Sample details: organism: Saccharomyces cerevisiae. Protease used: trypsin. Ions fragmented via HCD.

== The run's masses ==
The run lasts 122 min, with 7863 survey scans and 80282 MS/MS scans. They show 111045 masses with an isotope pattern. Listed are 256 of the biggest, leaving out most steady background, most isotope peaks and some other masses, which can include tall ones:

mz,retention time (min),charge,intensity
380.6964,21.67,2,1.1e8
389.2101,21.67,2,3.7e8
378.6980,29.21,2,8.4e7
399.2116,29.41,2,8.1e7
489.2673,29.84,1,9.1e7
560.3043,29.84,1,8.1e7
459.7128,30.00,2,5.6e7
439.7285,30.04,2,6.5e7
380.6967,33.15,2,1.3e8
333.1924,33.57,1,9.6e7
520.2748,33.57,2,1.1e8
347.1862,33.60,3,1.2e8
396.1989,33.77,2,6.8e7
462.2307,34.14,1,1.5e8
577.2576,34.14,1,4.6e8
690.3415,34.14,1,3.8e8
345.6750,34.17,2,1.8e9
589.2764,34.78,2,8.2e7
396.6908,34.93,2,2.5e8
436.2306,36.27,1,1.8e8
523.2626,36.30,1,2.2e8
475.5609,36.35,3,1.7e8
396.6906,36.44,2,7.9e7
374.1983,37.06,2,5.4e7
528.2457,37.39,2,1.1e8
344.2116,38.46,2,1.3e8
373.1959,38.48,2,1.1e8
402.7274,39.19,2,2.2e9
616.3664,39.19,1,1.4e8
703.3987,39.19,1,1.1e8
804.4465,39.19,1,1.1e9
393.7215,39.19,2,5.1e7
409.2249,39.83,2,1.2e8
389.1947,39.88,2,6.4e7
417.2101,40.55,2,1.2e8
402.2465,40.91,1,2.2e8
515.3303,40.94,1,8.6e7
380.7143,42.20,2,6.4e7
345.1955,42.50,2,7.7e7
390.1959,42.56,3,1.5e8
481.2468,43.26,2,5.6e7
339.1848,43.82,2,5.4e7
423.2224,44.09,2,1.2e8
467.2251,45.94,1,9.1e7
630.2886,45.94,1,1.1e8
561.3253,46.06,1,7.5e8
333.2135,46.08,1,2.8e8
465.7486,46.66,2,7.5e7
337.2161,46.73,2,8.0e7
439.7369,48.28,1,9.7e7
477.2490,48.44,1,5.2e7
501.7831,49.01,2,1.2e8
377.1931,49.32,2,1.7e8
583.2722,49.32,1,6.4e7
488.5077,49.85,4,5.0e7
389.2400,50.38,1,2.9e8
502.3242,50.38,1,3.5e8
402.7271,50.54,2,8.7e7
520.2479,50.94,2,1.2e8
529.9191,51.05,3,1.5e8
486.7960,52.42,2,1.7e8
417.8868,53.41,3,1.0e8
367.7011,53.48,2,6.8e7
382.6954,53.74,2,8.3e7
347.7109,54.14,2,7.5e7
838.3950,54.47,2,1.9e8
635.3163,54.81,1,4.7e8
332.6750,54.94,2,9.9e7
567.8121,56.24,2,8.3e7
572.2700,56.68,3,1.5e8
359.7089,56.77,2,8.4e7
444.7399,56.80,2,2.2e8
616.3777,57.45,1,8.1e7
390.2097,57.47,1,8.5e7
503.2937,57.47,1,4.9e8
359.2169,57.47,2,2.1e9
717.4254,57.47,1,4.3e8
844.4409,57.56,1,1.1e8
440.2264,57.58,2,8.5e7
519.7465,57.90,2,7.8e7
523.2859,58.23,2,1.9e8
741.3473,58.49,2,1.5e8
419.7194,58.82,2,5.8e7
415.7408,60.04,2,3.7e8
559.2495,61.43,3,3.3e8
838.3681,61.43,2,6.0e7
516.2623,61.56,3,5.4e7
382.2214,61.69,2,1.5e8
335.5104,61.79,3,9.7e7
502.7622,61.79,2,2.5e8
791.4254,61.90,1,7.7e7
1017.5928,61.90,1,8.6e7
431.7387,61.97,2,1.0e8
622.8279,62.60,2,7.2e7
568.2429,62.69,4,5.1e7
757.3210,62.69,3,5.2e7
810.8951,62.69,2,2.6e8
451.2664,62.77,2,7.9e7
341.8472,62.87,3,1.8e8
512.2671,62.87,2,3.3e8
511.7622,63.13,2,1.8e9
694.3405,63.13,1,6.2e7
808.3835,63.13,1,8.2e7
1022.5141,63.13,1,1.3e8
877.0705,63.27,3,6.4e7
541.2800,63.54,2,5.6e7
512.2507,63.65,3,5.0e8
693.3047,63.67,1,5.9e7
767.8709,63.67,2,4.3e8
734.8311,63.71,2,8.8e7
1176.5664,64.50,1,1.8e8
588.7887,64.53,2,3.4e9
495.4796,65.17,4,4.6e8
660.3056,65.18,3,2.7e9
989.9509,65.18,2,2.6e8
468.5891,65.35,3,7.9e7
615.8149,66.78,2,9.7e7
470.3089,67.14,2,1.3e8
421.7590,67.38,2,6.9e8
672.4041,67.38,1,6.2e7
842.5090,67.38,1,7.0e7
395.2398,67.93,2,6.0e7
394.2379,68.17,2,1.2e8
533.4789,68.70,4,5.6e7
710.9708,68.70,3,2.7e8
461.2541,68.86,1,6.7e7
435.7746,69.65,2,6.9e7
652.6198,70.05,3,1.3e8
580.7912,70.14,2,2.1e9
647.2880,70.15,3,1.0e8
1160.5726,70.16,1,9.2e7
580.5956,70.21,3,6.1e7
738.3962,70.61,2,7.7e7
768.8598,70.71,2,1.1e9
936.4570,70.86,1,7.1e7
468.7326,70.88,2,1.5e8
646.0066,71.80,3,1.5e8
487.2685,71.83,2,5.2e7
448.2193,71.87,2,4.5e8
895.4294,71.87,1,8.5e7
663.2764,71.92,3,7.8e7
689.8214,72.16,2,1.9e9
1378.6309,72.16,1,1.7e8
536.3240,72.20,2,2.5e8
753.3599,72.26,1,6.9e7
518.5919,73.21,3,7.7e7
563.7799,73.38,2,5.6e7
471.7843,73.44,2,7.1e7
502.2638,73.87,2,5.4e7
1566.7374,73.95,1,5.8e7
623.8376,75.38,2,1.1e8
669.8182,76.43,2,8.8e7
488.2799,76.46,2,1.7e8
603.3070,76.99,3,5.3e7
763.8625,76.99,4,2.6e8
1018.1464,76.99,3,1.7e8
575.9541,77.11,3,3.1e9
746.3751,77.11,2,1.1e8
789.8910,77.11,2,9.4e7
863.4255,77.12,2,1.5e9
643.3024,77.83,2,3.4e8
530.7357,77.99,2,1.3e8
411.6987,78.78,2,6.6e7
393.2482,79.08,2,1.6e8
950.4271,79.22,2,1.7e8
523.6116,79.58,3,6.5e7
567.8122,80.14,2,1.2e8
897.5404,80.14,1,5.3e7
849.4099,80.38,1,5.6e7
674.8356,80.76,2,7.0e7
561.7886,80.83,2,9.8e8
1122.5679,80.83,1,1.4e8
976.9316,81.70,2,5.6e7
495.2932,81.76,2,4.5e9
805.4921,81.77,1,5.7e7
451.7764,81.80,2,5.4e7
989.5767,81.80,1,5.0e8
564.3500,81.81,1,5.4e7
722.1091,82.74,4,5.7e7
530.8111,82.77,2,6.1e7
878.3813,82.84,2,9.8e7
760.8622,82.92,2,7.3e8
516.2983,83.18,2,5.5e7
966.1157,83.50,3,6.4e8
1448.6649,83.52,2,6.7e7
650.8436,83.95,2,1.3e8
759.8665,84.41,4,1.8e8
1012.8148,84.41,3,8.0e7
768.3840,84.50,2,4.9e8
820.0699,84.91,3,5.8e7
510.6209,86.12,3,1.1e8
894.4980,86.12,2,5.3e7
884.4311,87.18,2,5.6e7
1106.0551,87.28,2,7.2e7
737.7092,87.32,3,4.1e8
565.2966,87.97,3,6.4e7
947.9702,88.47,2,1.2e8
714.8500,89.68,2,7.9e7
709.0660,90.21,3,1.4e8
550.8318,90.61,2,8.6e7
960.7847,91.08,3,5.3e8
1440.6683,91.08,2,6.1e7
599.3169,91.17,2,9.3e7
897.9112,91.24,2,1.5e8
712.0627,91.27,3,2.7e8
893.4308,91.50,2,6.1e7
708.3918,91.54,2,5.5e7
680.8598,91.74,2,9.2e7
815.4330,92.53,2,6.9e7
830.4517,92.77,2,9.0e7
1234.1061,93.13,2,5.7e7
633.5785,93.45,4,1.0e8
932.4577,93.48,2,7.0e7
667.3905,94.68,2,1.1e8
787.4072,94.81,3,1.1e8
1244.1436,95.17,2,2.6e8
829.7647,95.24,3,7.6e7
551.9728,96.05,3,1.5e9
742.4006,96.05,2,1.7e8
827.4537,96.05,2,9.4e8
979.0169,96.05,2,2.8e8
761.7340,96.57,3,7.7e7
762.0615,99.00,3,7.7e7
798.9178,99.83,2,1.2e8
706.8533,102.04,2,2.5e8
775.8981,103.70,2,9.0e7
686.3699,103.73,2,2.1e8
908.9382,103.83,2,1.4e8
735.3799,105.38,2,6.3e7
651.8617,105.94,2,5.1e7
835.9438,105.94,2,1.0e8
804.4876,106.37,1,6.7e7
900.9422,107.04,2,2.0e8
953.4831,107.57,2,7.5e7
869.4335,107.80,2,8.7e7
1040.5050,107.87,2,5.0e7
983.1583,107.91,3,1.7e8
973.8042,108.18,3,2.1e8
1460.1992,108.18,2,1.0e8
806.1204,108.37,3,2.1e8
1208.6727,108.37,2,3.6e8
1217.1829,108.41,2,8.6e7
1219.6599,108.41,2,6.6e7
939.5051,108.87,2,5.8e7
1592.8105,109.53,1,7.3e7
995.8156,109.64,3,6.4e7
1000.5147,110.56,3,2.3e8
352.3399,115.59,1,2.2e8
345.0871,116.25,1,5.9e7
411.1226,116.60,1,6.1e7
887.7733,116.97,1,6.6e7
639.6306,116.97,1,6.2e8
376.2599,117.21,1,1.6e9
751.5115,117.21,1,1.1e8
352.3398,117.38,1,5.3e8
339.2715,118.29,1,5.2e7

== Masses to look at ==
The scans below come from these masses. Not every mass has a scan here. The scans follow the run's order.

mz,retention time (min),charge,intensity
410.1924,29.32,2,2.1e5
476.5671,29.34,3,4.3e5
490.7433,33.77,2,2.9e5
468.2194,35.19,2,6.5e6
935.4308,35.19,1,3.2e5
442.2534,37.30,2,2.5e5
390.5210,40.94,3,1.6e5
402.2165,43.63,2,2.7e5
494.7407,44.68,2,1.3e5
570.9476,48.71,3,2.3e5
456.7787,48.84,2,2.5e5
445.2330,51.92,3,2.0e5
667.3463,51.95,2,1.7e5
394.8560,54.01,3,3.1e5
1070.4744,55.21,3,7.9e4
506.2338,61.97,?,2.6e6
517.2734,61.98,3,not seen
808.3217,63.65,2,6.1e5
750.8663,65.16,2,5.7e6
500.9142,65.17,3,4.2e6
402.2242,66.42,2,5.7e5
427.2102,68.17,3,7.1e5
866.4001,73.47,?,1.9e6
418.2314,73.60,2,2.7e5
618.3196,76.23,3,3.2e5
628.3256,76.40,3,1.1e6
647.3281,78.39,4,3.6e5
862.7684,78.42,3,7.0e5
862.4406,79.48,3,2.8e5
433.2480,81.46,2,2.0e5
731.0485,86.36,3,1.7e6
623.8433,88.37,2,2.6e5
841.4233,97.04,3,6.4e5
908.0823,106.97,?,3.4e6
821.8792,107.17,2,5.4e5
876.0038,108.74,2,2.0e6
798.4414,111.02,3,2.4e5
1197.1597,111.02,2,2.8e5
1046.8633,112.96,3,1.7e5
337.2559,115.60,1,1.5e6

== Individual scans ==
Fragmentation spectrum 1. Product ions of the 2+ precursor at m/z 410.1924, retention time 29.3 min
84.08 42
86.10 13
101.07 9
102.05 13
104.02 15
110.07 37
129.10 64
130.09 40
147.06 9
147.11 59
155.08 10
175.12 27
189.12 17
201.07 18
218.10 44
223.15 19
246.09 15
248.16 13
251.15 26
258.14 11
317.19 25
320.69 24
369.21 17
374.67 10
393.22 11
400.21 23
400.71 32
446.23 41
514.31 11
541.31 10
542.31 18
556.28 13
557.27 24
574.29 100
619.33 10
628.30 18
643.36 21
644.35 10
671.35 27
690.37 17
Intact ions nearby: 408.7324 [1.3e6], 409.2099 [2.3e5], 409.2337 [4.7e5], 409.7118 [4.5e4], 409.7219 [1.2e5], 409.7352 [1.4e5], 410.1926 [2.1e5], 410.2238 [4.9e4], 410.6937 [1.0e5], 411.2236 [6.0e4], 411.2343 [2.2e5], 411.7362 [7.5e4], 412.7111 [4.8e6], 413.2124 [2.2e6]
Ion assignments:
* 175.12 = y(1)
* 317.19 = y(3)
* 446.23 = y(4)
* 574.29 = y(5)
* 374.67 = y(6)^2
* 246.09 = b(2)
* 556.28 = y(5)-18
* 557.27 = y(5)-17
* 218.10 = a(2)
* 101.07 = Q immonium
* 102.05 = E immonium
Plausible peptides:
* AC[+71.0371]QEAAR (prob. 90%)

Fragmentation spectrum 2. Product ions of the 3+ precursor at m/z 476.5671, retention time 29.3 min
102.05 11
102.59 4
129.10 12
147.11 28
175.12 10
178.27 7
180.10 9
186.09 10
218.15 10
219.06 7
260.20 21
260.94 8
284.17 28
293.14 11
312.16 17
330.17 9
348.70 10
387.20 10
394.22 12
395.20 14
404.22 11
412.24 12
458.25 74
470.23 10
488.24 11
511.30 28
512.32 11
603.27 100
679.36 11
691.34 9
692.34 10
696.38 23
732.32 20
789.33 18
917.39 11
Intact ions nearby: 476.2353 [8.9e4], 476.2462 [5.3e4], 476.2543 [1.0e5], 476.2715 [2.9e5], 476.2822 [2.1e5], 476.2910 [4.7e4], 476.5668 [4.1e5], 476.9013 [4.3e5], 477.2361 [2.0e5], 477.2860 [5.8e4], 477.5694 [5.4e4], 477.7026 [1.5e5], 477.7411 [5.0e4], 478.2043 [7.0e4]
Ion assignments:
* 147.11 = y(1)
* 284.17 = y(2)
* 412.24 = y(3)
* 511.30 = y(4)
* 696.38 = y(6)
* 348.70 = y(6)^2
* 387.20 = b(3)
* 603.27 = b(5)
* 732.32 = b(6)
* 789.33 = b(7)
* 917.39 = b(8)
* 394.22 = y(3)-18
* 395.20 = y(3)-17
* 679.36 = y(6)-17
* 470.23 = b(4)-18
* 293.14 = b(5)-18^2
* 186.09 = internal GQ
* 102.05 = E immonium
Plausible peptides:
* RETTDEGQVQHK (prob. 99%)

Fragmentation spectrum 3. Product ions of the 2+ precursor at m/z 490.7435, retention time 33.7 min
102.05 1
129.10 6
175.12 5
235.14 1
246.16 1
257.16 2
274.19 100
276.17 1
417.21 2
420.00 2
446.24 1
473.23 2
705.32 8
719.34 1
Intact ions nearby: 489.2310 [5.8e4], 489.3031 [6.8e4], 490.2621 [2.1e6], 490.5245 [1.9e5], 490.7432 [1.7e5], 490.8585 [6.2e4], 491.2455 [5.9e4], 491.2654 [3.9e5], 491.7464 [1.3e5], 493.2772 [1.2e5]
Ion assignments:
* 175.12 = y(1)
* 246.16 = y(2)
* 705.32 = y(6)
* 417.21 = y(7)^2
* 276.17 = b(2)
* 102.05 = E immonium
Plausible peptides:
* FKSQDEAR (prob. 90%)

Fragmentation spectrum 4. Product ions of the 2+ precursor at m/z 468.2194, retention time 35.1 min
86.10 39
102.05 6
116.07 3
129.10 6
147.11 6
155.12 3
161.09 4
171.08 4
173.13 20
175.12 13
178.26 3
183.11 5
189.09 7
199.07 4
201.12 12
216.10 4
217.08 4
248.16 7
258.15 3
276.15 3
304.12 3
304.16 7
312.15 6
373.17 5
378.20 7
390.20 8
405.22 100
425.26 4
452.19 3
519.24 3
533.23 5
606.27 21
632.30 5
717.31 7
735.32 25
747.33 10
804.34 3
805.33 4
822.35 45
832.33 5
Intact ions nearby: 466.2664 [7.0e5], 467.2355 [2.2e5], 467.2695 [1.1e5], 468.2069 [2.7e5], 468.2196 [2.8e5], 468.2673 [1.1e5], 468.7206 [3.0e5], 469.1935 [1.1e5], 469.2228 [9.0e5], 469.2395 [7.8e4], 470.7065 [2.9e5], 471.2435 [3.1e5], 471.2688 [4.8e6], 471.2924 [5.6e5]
Ion assignments:
* 147.11 = y(1)
* 276.15 = y(2)
* 390.20 = y(3)
* 519.24 = y(4)
* 606.27 = y(5)
* 735.32 = y(6)
* 822.35 = y(7)
* 201.12 = b(2)
* 129.10 = y(1)-18
* 258.15 = y(2)-18
* 373.17 = y(3)-17
* 717.31 = y(6)-18
* 804.34 = y(7)-18
* 805.33 = y(7)-17
* 183.11 = b(2)-18
* 312.15 = b(3)-18
* 173.13 = a(2)
* 199.07 = internal SE-18
* 217.08 = internal SE
* 86.10 = L/I immonium
* 102.05 = E immonium
Plausible peptides:
* LSESENEK (prob. 99%)
Likely interfering peptide: STDVNDER (2+), giving y(1) 175.12, b(2) 189.09, b(3) 304.12, y(2) 304.16, y(4) 533.23, y(5) 632.30, y(6) 747.33

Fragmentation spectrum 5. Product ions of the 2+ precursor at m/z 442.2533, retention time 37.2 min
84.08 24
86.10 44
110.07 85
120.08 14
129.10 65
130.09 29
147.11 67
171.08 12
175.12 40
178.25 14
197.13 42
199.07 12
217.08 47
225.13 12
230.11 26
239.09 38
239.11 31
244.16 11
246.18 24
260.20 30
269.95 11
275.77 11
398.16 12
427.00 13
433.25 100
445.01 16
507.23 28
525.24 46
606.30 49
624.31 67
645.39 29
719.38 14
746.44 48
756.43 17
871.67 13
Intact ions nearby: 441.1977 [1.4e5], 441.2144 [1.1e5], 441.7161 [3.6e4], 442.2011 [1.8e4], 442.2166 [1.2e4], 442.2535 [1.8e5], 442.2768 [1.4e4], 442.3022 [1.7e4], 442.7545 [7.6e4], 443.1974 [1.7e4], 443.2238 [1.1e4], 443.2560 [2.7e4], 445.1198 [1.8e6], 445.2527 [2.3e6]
Ion assignments:
* 147.11 = y(1)
* 260.20 = y(2)
* 244.16 = y(5)^2
* 645.39 = y(7)
* 746.44 = y(8)
* 239.11 = b(2)
* 525.24 = b(6)
* 624.31 = b(7)
* 129.10 = y(1)-18
* 130.09 = y(1)-17
* 507.23 = b(6)-18
* 606.30 = b(7)-18
* 719.38 = b(8)-18
* 433.25 = precursor-18^2
* 84.08 = K-17 immonium
* 86.10 = L/I immonium
* 110.07 = H immonium
Plausible peptides:
* HTASGAVIK (prob. 99%)

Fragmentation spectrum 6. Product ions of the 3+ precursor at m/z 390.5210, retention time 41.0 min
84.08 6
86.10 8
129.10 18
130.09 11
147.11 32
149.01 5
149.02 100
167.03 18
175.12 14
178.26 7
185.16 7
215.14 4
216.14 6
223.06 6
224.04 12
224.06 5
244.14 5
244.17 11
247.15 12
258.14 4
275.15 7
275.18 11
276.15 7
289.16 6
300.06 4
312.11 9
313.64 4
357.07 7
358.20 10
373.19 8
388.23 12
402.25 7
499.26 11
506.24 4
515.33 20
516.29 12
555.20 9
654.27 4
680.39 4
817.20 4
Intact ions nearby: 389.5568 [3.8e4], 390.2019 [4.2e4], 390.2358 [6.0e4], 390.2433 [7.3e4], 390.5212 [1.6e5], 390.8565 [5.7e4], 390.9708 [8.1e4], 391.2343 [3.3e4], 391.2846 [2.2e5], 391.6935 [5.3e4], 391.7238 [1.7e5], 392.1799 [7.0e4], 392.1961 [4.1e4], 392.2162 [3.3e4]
Ion assignments:
* 175.12 = y(1)
* 289.16 = y(2)
* 388.23 = y(3)
* 516.29 = y(4)
* 312.11 = b(2)
* 555.20 = b(5)
* 654.27 = b(6)
* 499.26 = y(4)-17
Plausible peptides:
* C[+71.0371]HGEGVQVNR (prob. 90%)

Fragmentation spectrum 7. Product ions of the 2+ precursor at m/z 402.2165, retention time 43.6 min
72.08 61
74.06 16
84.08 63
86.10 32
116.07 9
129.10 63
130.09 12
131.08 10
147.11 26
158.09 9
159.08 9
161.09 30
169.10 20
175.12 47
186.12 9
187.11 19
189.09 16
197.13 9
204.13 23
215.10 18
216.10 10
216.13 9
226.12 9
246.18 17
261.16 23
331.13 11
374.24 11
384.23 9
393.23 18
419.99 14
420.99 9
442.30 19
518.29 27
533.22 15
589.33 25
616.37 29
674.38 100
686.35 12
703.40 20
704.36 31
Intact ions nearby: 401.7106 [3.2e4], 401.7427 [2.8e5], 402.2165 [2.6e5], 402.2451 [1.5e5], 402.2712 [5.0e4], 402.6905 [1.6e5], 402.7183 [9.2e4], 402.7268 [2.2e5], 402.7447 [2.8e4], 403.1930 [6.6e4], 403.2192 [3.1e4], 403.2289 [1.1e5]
Ion assignments:
* 147.11 = y(1)
* 261.16 = y(2)
* 374.24 = y(3)
* 589.33 = y(5)
* 704.36 = y(6)
* 215.10 = b(2)
* 129.10 = y(1)-18
* 130.09 = y(1)-17
* 686.35 = y(6)-18
* 187.11 = a(2)
* 331.13 = internal DTN
* 72.08 = V immonium
* 74.06 = T immonium
* 84.08 = K-17 immonium
* 86.10 = L/I immonium
Plausible peptides:
* VDTNLNK (prob. 98%)

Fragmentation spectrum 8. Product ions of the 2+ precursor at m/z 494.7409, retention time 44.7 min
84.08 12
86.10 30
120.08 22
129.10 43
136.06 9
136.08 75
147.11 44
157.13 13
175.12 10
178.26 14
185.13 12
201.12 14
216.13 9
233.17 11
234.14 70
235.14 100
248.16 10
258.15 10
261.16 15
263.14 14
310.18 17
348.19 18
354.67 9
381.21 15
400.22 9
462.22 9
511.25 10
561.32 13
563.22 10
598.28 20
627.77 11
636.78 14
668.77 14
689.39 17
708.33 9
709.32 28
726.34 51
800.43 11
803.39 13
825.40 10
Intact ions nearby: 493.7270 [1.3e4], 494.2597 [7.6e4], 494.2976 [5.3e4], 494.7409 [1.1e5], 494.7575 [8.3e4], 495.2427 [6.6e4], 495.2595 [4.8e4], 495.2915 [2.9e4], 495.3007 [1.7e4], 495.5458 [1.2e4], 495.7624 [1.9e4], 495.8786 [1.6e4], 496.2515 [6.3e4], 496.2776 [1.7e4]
Ion assignments:
* 147.11 = y(1)
* 261.16 = y(2)
* 348.19 = y(3)
* 511.25 = y(4)
* 598.28 = y(5)
* 726.34 = y(6)
* 825.40 = y(7)
* 263.14 = b(2)
* 129.10 = y(1)-18
* 708.33 = y(6)-18
* 709.32 = y(6)-17
* 354.67 = y(6)-18^2
* 235.14 = a(2)
* 84.08 = K-17 immonium
* 136.08 = Y immonium
Plausible peptides:
* YVQSYSNK (prob. 99%)

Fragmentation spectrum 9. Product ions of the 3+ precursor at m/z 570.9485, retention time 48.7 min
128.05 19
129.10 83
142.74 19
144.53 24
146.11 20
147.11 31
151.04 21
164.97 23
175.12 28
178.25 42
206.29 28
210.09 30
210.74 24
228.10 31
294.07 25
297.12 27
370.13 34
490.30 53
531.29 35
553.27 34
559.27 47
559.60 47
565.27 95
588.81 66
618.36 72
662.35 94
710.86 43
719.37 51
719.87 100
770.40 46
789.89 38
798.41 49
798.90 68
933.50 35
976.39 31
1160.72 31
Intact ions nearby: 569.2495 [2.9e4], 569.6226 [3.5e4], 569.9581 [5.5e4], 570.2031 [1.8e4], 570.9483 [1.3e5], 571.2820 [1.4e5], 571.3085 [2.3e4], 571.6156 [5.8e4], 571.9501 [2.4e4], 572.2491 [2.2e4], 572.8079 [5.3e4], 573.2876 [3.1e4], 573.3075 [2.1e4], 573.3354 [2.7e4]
Ion assignments:
* 147.11 = y(1)
* 490.30 = y(4)
* 618.36 = y(5)
* 933.50 = y(8)
* 588.81 = y(10)^2
* 662.35 = y(11)^2
* 719.37 = y(12)^2
* 798.41 = y(14)^2
* 129.10 = y(1)-18
* 710.86 = y(12)-17^2
* 789.89 = y(14)-17^2
* 370.13 = b(4)-18
* 976.39 = b(9)-18
* 565.27 = precursor-17^3
* 798.90 = y(14)^2 isotope
Plausible peptides:
* N[Deamidated]GTNFDKESVQNTKK (prob. 80%)
* NGTN[Deamidated]FDKESVQNTKK (prob. 15%)

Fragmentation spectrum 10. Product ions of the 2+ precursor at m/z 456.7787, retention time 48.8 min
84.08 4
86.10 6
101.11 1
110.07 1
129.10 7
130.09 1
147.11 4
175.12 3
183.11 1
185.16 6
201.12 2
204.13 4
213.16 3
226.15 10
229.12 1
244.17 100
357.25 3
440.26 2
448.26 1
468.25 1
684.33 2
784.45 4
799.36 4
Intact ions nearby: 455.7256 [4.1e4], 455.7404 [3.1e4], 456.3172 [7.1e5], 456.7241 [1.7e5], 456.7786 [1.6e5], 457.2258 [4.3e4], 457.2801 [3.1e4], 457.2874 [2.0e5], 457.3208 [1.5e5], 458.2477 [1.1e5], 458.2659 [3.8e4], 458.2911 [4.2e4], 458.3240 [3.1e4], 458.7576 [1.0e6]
Ion assignments:
* 147.11 = y(1)
* 204.13 = y(2)
* 784.45 = y(7)
* 226.15 = b(2)
* 129.10 = y(1)-18
* 130.09 = y(1)-17
* 101.11 = a(1)
* 448.26 = precursor-17^2
* 84.08 = K-17 immonium
* 86.10 = L/I immonium
Plausible peptides:
* KPEQLIGK (prob. 99%)

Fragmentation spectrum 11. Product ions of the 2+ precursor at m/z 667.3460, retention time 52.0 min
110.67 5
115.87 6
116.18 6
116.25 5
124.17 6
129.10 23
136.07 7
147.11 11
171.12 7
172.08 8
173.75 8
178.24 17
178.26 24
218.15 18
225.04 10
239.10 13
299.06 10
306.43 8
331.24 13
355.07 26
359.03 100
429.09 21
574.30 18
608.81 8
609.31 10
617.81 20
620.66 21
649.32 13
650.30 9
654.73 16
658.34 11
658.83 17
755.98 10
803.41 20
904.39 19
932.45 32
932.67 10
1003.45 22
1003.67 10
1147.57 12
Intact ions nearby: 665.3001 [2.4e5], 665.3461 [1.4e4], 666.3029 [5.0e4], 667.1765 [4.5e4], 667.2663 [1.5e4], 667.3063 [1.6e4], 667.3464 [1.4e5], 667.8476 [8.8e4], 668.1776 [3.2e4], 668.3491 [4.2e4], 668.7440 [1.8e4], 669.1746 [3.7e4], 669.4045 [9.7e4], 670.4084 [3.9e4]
Ion assignments:
* 147.11 = y(1)
* 218.15 = y(2)
* 331.24 = y(3)
* 803.41 = y(7)
* 932.45 = y(8)
* 1147.57 = y(10)
* 574.30 = y(10)^2
* 617.81 = y(11)^2
* 904.39 = b(8)
* 1003.45 = b(9)
* 129.10 = y(1)-18
* 608.81 = y(11)-18^2
* 658.34 = precursor-18^2
* 658.83 = precursor-17^2
* 609.31 = y(11)-18^2 isotope
Plausible peptides:
* VSSKEDEEVLAK (prob. 99%)

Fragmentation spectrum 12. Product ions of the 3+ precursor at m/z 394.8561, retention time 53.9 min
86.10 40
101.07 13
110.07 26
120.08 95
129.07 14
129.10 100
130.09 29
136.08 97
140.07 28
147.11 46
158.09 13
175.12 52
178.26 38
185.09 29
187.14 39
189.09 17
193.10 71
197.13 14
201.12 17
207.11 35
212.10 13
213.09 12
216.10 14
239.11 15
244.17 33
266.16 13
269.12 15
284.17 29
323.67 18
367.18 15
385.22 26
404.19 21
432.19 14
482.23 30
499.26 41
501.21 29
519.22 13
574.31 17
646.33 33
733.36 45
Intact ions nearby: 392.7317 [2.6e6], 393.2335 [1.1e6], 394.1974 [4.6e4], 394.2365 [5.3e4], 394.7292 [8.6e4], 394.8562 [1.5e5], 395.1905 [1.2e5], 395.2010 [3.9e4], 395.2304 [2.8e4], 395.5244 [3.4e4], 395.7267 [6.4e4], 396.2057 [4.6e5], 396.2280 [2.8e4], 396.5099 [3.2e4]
Ion assignments:
* 147.11 = y(1)
* 284.17 = y(2)
* 385.22 = y(3)
* 499.26 = y(4)
* 646.33 = y(5)
* 323.67 = y(5)^2
* 733.36 = y(6)
* 367.18 = y(6)^2
* 129.10 = y(1)-18
* 130.09 = y(1)-17
* 266.16 = y(2)-18
* 482.23 = y(4)-17
* 212.10 = b(2)-18
* 213.09 = b(2)-17
* 269.12 = b(3)-18
* 432.19 = b(4)-18
* 519.22 = b(5)-18
* 101.07 = a(1)
* 216.10 = internal NT
* 239.11 = internal TH
* 110.07 = H immonium
* 120.08 = F immonium
* 136.08 = Y immonium
Plausible peptides:
* QTGYSFNTHK (prob. 99%)

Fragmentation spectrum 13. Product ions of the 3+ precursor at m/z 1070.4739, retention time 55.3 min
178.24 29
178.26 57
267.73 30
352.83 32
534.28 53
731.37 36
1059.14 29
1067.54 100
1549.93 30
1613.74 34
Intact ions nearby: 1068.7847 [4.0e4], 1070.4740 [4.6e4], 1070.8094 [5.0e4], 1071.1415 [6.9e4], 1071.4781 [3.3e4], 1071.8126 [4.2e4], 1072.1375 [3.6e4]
Ion assignments:
* 731.37 = y(7)
* 1067.54 = y(11)
* 534.28 = y(11)^2
Plausible peptides:
* DTTNTNSGSTSSNNSQPSSSSTPPAASGPVTDR (prob. 60%)

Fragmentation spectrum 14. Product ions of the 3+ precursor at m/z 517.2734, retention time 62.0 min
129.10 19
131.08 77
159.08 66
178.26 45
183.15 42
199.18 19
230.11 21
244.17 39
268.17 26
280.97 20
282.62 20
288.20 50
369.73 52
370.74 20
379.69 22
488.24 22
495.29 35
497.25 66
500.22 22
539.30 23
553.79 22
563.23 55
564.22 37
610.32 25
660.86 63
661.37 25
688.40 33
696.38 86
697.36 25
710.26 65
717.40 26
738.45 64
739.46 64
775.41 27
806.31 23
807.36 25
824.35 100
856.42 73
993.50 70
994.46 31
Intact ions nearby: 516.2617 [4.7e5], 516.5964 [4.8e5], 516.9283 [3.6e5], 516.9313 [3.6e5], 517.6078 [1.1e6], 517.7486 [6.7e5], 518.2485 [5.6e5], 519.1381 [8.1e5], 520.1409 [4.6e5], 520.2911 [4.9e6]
Ion assignments:
* 539.30 = y(4)
* 856.42 = y(7)
* 993.50 = y(8)
* 497.25 = y(8)^2
* 553.79 = y(9)^2
* 610.32 = y(10)^2
* 660.86 = y(11)^2
* 696.38 = y(12)^2
* 159.08 = b(2)
* 230.11 = b(3)
* 488.24 = y(8)-18^2
* 131.08 = a(2)
Plausible peptides:
* SAATLIHSTELHNR (prob. 99%)

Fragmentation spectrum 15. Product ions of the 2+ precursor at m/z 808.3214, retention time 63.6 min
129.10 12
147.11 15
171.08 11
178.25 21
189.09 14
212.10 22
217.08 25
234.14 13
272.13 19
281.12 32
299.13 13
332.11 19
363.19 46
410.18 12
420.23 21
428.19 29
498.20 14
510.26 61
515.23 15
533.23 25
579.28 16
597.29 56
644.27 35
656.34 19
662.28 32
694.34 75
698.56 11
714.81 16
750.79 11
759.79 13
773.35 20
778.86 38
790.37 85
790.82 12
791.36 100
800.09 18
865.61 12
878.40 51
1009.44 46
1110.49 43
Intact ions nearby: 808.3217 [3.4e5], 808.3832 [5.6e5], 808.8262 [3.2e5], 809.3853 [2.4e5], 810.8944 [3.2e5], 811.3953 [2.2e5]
Ion assignments:
* 147.11 = y(1)
* 420.23 = y(3)
* 791.36 = y(6)
* 878.40 = y(7)
* 1009.44 = y(8)
* 1110.49 = y(9)
* 217.08 = b(2)
* 332.11 = b(3)
* 129.10 = y(1)-18
* 773.35 = y(6)-18
* 189.09 = a(2)
Plausible peptides:
* SEDC[+71.0371]TMSQNESWK (prob. 90%)

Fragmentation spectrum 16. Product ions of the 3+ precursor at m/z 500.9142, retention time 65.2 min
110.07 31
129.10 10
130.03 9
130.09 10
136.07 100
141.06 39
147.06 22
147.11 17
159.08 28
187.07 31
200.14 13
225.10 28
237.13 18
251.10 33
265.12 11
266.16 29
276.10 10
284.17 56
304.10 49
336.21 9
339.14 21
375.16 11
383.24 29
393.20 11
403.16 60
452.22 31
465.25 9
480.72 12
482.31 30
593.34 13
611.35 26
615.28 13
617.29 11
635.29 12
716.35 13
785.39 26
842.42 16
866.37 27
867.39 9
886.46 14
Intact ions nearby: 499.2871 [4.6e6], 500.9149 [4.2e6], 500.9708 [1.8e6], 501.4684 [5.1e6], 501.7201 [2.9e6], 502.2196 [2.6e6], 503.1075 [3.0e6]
Ion assignments:
* 147.11 = y(1)
* 284.17 = y(2)
* 383.24 = y(3)
* 482.31 = y(4)
* 611.35 = y(5)
* 785.39 = y(6)
* 393.20 = y(6)^2
* 886.46 = y(7)
* 225.10 = b(2)
* 339.14 = b(3)
* 452.22 = b(4)
* 615.28 = b(5)
* 129.10 = y(1)-18
* 130.09 = y(1)-17
* 266.16 = y(2)-18
* 593.34 = y(5)-18
* 237.13 = internal VH
* 265.12 = internal YT
* 276.10 = internal TC[+71.0371]
* 304.10 = internal C[+71.0371]E
* 403.16 = internal C[+71.0371]EV
* 465.25 = internal EVVH
* 110.07 = H immonium
* 136.07 = Y immonium
Plausible peptides:
* SHNLYTC[+71.0371]EVVHK (prob. 90%)

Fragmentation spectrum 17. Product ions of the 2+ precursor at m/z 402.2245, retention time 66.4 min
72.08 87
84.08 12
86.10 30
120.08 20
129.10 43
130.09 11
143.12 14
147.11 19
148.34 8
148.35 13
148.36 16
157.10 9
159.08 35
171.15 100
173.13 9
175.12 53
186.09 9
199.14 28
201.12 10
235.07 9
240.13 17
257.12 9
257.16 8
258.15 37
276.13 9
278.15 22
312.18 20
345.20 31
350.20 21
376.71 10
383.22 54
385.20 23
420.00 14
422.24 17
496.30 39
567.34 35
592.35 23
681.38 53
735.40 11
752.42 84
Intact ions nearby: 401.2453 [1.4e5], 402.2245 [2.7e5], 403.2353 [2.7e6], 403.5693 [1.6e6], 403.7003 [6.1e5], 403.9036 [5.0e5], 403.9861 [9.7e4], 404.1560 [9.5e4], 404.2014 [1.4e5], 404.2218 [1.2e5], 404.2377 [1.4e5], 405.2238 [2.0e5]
Ion assignments:
* 147.11 = y(1)
* 422.24 = y(3)
* 592.35 = y(5)
* 345.20 = y(6)^2
* 129.10 = y(1)-18
* 130.09 = y(1)-17
* 257.16 = y(2)-18
* 258.15 = y(2)-17
* 84.08 = K-17 immonium
* 86.10 = L/I immonium
* 120.08 = F immonium
Plausible peptides:
* NPGLFQK (prob. 85%)

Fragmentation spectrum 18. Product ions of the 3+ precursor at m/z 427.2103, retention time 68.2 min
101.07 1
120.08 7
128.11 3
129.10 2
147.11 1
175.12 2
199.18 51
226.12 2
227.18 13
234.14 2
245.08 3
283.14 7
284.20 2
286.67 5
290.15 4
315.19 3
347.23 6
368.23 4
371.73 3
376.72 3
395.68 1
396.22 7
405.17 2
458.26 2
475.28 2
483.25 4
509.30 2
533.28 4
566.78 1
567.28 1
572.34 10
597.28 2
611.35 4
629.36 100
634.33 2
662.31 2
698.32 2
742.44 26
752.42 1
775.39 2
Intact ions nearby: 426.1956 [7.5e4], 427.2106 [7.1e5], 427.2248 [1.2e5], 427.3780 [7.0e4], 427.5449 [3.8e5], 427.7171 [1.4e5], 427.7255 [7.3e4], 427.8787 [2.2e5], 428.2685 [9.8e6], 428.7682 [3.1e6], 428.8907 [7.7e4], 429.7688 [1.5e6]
Ion assignments:
* 175.12 = y(1)
* 290.15 = y(2)
* 405.17 = y(3)
* 662.31 = y(5)
* 775.39 = y(6)
* 120.08 = F immonium
Plausible peptides:
* LFEDLKEDDR (prob. 90%)

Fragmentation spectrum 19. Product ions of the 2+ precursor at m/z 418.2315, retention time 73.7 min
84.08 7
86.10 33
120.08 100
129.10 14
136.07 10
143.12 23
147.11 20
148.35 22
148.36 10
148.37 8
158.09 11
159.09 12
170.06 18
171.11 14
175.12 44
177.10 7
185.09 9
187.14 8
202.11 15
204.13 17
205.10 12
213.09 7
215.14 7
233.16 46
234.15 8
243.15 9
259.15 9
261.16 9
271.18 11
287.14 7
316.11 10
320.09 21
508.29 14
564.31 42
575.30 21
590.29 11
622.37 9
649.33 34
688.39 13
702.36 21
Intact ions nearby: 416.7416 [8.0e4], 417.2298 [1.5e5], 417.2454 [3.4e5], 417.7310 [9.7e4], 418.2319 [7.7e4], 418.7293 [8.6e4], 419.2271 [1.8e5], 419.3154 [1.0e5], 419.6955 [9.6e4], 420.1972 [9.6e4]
Ion assignments:
* 147.11 = y(1)
* 575.30 = y(5)
* 688.39 = y(6)
* 261.16 = b(2)
* 129.10 = y(1)-18
* 243.15 = b(2)-18
* 233.16 = a(2)
* 316.11 = internal EDA
* 84.08 = K-17 immonium
* 86.10 = L/I immonium
* 120.08 = F immonium
Plausible peptides:
* FLEDAIK (prob. 40%)
* FIEDAIK (prob. 40%)

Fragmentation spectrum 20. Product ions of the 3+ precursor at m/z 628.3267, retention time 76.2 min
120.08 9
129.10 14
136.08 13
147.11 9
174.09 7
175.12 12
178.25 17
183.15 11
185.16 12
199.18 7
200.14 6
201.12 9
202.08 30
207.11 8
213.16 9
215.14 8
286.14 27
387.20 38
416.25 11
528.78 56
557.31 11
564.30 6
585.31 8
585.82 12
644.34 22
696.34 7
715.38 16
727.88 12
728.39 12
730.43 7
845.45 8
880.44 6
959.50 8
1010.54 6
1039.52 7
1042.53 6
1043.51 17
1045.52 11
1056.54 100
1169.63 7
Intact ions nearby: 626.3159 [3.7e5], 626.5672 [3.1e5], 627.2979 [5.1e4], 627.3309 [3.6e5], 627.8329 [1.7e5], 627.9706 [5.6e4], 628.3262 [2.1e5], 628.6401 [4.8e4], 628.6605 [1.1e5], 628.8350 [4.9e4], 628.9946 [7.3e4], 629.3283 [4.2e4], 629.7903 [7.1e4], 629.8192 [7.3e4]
Ion assignments:
* 175.12 = y(1)
* 730.43 = y(6)
* 845.45 = y(7)
* 959.50 = y(8)
* 1056.54 = y(9)
* 528.78 = y(9)^2
* 1169.63 = y(10)
* 585.31 = y(10)^2
* 727.88 = y(13)^2
* 202.08 = b(2)
* 200.14 = y(3)-17^2
* 1039.52 = y(9)-17
* 174.09 = a(2)
* 286.14 = internal LGD
* 728.39 = y(13)^2 isotope
Plausible peptides:
* NSNLGDIIPNDQGEIKR (prob. 99%)

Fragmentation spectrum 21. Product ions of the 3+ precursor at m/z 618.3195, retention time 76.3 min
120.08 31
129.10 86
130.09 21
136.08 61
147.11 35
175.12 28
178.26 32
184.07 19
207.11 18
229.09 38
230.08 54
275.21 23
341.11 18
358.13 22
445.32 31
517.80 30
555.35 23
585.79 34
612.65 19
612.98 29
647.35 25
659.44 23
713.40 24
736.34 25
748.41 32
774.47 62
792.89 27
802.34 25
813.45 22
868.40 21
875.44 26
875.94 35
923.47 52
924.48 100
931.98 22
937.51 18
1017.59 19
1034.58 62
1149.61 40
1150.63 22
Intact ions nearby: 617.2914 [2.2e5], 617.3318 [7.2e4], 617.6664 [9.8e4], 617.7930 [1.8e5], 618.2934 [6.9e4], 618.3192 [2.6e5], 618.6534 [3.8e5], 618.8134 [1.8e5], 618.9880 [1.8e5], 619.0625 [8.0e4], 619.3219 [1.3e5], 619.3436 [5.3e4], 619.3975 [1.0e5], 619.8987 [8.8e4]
Ion assignments:
* 147.11 = y(1)
* 275.21 = y(2)
* 445.32 = y(4)
* 659.44 = y(6)
* 774.47 = y(7)
* 1034.58 = y(9)
* 517.80 = y(9)^2
* 1149.61 = y(10)
* 748.41 = y(13)^2
* 229.09 = b(2)
* 358.13 = b(3)
* 129.10 = y(1)-18
* 130.09 = y(1)-17
* 341.11 = b(3)-17
* 802.34 = b(7)-17
* 612.65 = precursor-17^3
* 120.08 = F immonium
* 136.08 = Y immonium
* 612.98 = precursor-17^3 isotope
Plausible peptides:
* NNEAFKDPYDTLGLKK (prob. 99%)

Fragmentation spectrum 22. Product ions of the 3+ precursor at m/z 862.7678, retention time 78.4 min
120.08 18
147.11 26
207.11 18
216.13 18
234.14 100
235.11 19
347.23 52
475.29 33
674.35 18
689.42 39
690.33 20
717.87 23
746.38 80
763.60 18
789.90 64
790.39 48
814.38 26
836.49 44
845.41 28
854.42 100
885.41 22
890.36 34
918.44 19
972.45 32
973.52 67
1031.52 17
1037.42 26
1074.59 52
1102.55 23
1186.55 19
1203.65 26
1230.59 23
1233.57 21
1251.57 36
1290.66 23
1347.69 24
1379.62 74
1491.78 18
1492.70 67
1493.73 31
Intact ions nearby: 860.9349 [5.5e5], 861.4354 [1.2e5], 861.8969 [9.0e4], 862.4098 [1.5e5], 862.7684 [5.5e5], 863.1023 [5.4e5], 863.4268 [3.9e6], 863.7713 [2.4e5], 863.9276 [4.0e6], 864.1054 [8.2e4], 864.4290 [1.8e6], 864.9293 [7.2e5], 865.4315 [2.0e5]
Ion assignments:
* 147.11 = y(1)
* 814.38 = y(8)
* 885.41 = y(9)
* 972.45 = y(10)
* 1186.55 = y(12)
* 918.44 = b(8)
* 1031.52 = b(9)
* 1102.55 = b(10)
Plausible peptides:
* KEITTSEEIAQVATISAN[Deamidated]GDSHVGK (prob. 45%)

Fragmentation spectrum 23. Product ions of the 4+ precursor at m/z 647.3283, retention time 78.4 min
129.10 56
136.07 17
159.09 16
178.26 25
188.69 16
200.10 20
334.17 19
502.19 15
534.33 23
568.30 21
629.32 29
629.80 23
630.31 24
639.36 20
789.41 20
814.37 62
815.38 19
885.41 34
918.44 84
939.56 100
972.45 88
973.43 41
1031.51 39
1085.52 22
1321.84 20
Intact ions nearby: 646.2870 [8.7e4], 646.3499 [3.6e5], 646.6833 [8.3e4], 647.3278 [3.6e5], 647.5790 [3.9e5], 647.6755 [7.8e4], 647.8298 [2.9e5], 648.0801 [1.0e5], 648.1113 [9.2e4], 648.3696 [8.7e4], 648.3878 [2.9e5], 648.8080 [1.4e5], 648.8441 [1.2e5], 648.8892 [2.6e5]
Ion assignments:
* 814.37 = y(8)
* 885.41 = y(9)
* 972.45 = y(10)
* 1085.52 = y(11)
* 629.32 = y(13)^2
* 789.41 = b(7)
* 918.44 = b(8)
* 1031.51 = b(9)
* 129.10 = y(1)-18
Plausible peptides:
* KEITTSEEIAQVATISAN[Deamidated]GDSHVGK (prob. 75%)

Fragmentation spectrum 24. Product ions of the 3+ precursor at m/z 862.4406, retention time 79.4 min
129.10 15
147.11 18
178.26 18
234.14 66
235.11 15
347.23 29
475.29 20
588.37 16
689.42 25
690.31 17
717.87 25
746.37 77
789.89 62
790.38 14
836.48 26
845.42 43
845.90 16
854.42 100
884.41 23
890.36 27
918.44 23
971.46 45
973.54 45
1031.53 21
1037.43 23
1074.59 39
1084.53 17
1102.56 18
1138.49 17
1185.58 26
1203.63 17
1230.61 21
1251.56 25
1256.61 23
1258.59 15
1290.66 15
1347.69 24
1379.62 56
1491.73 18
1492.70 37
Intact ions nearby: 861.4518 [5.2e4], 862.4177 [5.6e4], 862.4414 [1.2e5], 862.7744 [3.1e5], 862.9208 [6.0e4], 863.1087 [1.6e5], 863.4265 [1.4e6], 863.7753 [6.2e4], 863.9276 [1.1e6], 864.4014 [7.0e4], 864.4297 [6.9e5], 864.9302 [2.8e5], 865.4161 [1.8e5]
Ion assignments:
* 147.11 = y(1)
* 884.41 = y(9)
* 971.46 = y(10)
* 1084.53 = y(11)
* 1185.58 = y(12)
* 1256.61 = y(13)
* 918.44 = b(8)
* 1031.53 = b(9)
* 1102.56 = b(10)
* 1230.61 = b(11)
* 129.10 = y(1)-18
Plausible peptides:
* KEITTSEEIAQVATISANGDSHVGK (prob. 90%)

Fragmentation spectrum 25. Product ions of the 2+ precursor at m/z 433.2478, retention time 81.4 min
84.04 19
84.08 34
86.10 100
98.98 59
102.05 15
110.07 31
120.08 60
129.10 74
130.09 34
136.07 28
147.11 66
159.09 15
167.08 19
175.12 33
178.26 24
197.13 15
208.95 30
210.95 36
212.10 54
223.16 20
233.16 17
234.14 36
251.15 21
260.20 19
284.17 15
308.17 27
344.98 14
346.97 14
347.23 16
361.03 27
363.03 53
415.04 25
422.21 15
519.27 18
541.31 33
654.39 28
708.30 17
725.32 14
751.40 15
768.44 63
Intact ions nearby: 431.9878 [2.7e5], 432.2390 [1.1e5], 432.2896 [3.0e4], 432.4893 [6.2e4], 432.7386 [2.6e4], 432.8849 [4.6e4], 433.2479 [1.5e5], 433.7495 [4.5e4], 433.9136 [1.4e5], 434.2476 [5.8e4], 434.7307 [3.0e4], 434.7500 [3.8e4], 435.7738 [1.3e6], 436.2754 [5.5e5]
Ion assignments:
* 147.11 = y(1)
* 234.14 = y(2)
* 347.23 = y(3)
* 541.31 = y(5)
* 654.39 = y(6)
* 768.44 = y(7)
* 212.10 = b(2)
* 519.27 = b(5)
* 129.10 = y(1)-18
* 130.09 = y(1)-17
* 751.40 = y(7)-17
* 223.16 = internal HL-28
* 251.15 = internal HL
* 308.17 = internal LGH
* 422.21 = internal NLGH
* 84.08 = K-17 immonium
* 86.10 = L/I immonium
* 110.07 = H immonium
Plausible peptides:
* PNLGHLSK (prob. 99%)

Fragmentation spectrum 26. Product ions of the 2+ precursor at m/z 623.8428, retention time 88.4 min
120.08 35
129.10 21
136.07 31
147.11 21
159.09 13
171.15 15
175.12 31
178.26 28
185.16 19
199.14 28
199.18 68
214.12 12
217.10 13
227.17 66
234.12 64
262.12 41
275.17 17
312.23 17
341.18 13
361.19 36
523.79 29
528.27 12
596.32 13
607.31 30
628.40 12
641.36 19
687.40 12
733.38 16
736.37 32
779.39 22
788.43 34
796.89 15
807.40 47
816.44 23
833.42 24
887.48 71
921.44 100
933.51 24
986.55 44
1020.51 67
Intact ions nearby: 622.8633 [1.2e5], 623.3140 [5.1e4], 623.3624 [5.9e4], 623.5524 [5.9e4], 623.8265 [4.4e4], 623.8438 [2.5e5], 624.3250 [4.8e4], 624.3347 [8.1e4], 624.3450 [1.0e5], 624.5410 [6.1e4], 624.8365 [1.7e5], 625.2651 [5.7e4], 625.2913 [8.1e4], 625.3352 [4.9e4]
Ion assignments:
* 175.12 = y(1)
* 607.31 = y(5)
* 736.37 = y(6)
* 807.40 = y(7)
* 921.44 = y(8)
* 1020.51 = y(9)
* 227.17 = b(2)
* 199.18 = a(2)
* 120.08 = F immonium
Plausible peptides:
* LLVNAEFDVAR (prob. 99%)
Likely interfering peptide: NFVAEALEVQK (2+), giving y(1) 147.11, b(2) 262.12, y(2) 275.17, b(3) 361.19, y(6) 687.40, y(7) 816.44, y(8) 887.48, y(9) 986.55

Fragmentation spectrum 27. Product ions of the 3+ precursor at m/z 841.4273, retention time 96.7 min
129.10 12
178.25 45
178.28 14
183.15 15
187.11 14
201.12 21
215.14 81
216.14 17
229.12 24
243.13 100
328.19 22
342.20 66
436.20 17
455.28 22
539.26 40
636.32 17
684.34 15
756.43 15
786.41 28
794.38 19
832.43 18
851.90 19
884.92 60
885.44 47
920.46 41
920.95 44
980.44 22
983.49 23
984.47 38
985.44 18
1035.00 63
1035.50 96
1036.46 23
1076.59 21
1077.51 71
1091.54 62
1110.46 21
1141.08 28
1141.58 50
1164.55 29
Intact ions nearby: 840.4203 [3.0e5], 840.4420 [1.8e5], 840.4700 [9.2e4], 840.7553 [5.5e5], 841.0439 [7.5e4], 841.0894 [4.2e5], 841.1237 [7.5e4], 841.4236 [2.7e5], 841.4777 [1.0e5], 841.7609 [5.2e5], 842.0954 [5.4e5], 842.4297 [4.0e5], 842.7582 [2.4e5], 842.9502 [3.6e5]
Ion assignments:
* 436.20 = y(3)
* 636.32 = y(5)
* 794.38 = y(7)
* 980.44 = y(9)
* 1077.51 = y(10)
* 539.26 = y(10)^2
* 832.43 = y(16)^2
* 229.12 = b(2)
* 328.19 = b(3)
* 201.12 = a(2)
Plausible peptides:
* DIVMTQAPLSVSVTPGESASISC[+71.0371]R isolated at M+3 (prob. 90%)

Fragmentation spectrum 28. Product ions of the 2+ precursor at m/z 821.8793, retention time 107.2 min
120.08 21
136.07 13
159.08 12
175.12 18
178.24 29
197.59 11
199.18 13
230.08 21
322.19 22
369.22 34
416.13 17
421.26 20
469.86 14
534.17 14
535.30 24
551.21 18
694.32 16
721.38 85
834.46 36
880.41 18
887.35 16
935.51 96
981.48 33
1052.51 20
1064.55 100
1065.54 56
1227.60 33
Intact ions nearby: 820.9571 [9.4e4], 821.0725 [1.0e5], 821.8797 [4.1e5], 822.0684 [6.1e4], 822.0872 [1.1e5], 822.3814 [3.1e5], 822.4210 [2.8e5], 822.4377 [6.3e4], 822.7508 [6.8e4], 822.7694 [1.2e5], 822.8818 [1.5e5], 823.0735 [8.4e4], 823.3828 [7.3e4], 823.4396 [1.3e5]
Ion assignments:
* 175.12 = y(1)
* 322.19 = y(2)
* 421.26 = y(3)
* 535.30 = y(4)
* 721.38 = y(5)
* 834.46 = y(6)
* 935.51 = y(7)
* 1064.55 = y(8)
* 1227.60 = y(9)
* 416.13 = b(4)
* 159.08 = a(2)
* 230.08 = internal ND
* 120.08 = F immonium
* 136.07 = Y immonium
Plausible peptides:
* GENDYETLWNVFR (prob. 99%)

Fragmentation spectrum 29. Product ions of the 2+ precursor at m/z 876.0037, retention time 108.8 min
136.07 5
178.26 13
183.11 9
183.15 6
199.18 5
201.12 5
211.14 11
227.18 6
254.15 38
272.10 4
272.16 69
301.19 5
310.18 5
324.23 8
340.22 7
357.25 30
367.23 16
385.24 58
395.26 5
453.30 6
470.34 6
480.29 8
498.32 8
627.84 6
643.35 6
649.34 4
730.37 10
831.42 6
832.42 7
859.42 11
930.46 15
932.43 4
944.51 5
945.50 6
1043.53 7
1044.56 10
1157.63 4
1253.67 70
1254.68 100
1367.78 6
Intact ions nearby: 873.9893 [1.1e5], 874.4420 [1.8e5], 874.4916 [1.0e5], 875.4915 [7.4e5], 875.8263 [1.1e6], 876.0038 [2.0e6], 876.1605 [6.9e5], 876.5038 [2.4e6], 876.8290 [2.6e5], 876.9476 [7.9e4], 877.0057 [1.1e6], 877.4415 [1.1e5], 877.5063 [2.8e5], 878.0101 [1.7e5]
Ion assignments:
* 310.18 = y(2)
* 480.29 = y(4)
* 643.35 = y(5)
* 730.37 = y(6)
* 859.42 = y(7)
* 930.46 = y(8)
* 1043.53 = y(9)
* 1253.67 = y(11)
* 201.12 = b(2)
* 272.16 = b(3)
* 385.24 = b(4)
* 498.32 = b(5)
* 183.11 = b(2)-18
* 254.15 = b(3)-18
* 367.23 = b(4)-18
* 357.25 = a(4)
* 199.18 = internal LI-28
* 211.14 = internal IP
* 227.18 = internal LI
* 324.23 = internal LIP
* 395.26 = internal ALIP
* 136.07 = Y immonium
* 1254.68 = y(11) isotope
Plausible peptides:
* ISALIPLIAESYGIYK (prob. 99%)

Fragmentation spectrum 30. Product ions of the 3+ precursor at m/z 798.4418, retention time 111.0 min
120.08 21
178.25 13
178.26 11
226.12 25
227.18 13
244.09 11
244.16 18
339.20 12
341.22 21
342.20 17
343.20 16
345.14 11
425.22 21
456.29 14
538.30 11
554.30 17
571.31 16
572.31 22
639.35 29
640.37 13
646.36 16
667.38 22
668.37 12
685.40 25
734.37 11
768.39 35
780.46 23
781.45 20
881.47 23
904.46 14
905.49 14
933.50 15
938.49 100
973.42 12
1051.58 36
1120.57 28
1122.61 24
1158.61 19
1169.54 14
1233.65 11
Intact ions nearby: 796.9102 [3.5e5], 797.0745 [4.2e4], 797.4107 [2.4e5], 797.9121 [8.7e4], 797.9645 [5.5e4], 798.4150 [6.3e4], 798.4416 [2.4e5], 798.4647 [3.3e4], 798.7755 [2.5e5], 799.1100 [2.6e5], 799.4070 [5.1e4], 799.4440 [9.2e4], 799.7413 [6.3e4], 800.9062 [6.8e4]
Ion assignments:
* 425.22 = y(3)
* 538.30 = y(4)
* 639.35 = y(5)
* 768.39 = y(6)
* 881.47 = y(7)
* 938.49 = y(8)
* 1051.58 = y(9)
* 1122.61 = y(10)
* 646.36 = b(6)
* 933.50 = b(9)
* 1158.61 = b(11)
* 226.12 = internal PQ
* 339.20 = internal PQL
* 120.08 = F immonium
Plausible peptides:
* VASFLQSVTPQLALGLETLYSR (prob. 99%)

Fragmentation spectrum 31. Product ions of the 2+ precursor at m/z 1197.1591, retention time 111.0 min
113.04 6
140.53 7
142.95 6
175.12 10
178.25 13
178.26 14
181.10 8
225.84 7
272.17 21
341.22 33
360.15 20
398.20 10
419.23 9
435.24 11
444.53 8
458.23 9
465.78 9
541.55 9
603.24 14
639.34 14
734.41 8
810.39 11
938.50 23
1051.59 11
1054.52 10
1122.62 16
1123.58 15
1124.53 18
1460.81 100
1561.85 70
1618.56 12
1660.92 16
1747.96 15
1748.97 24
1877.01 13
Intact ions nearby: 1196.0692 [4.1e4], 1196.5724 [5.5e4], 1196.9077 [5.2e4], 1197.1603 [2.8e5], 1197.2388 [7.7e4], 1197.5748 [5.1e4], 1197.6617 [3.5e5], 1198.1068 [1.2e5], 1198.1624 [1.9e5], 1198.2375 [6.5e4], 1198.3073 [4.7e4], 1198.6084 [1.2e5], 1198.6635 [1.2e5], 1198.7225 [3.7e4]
The same neutral mass as scan 30, in a different charge state and at about the same time. The peaks in common include scan 30's y(5), y(8), y(9) and y(10).
Ion assignments:
* 175.12 = y(1)
* 639.34 = y(5)
* 938.50 = y(8)
* 1051.59 = y(9)
* 1122.62 = y(10)
* 1460.81 = y(13)
* 1561.85 = y(14)
* 1660.92 = y(15)
* 1747.96 = y(16)
* 419.23 = internal ASFL
* 1748.97 = y(16) isotope
Plausible peptides:
* VASFLQSVTPQLALGLETLYSR (prob. 90%)

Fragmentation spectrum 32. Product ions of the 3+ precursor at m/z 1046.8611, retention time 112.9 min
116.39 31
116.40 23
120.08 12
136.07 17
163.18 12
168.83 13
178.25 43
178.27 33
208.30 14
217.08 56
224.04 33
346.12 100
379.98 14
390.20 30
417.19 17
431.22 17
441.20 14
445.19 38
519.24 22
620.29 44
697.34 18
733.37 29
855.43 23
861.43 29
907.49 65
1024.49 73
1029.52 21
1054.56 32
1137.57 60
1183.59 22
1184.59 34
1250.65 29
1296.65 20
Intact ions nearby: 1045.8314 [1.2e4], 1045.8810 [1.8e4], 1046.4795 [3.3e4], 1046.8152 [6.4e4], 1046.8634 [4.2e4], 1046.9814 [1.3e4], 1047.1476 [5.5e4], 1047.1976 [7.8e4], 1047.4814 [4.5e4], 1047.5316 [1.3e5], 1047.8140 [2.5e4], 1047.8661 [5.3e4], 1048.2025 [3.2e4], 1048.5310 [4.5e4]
Ion assignments:
* 390.20 = y(3)
* 519.24 = y(4)
* 620.29 = y(5)
* 733.37 = y(6)
* 861.43 = y(7)
* 431.22 = y(7)^2
* 1024.49 = y(8)
* 1137.57 = y(9)
* 1250.65 = y(10)
* 217.08 = b(2)
* 346.12 = b(3)
* 445.19 = b(4)
* 1184.59 = b(12)
* 417.19 = a(4)
* 120.08 = F immonium
* 136.07 = Y immonium
Plausible peptides:
* SEEVPQGSTLGVDFIDTLLLYQLTENEK (prob. 90%)

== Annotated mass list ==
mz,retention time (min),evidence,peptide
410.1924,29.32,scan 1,AC[+71.0371]QEAAR
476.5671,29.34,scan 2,RETTDEGQVQHK
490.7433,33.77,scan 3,FKSQDEAR
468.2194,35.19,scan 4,LSESENEK
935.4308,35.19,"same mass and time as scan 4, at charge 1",LSESENEK
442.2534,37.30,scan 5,HTASGAVIK
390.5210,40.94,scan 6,C[+71.0371]HGEGVQVNR
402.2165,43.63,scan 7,VDTNLNK
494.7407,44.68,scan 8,YVQSYSNK
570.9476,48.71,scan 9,N[Deamidated]GTNFDKESVQNTKK (site uncertain)
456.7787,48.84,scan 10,KPEQLIGK
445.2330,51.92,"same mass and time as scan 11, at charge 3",VSSKEDEEVLAK
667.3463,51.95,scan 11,VSSKEDEEVLAK
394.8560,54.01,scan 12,QTGYSFNTHK
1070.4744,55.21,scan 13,DTTNTNSGSTSSNNSQPSSSSTPPAASGPVTDR (uncertain)
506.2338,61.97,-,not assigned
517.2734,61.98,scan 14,SAATLIHSTELHNR
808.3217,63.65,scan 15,SEDC[+71.0371]TMSQNESWK
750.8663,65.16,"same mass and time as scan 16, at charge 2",SHNLYTC[+71.0371]EVVHK
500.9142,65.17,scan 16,SHNLYTC[+71.0371]EVVHK
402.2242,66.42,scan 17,NPGLFQK
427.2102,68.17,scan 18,LFEDLKEDDR
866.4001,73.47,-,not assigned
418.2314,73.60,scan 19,FLEDAIK (only a guess)
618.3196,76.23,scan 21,NNEAFKDPYDTLGLKK
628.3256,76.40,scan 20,NSNLGDIIPNDQGEIKR
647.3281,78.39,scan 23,KEITTSEEIAQVATISAN[Deamidated]GDSHVGK (uncertain)
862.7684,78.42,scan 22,KEITTSEEIAQVATISAN[Deamidated]GDSHVGK (only a guess)
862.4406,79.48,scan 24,KEITTSEEIAQVATISANGDSHVGK
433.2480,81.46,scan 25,PNLGHLSK
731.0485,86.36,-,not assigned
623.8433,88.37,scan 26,LLVNAEFDVAR
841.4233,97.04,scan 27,DIVMTQAPLSVSVTPGESASISC[+71.0371]R isolated at M+3
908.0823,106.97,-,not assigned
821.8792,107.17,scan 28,GENDYETLWNVFR
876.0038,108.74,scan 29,ISALIPLIAESYGIYK
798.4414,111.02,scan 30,VASFLQSVTPQLALGLETLYSR
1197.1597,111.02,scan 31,VASFLQSVTPQLALGLETLYSR
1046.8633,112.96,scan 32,SEEVPQGSTLGVDFIDTLLLYQLTENEK
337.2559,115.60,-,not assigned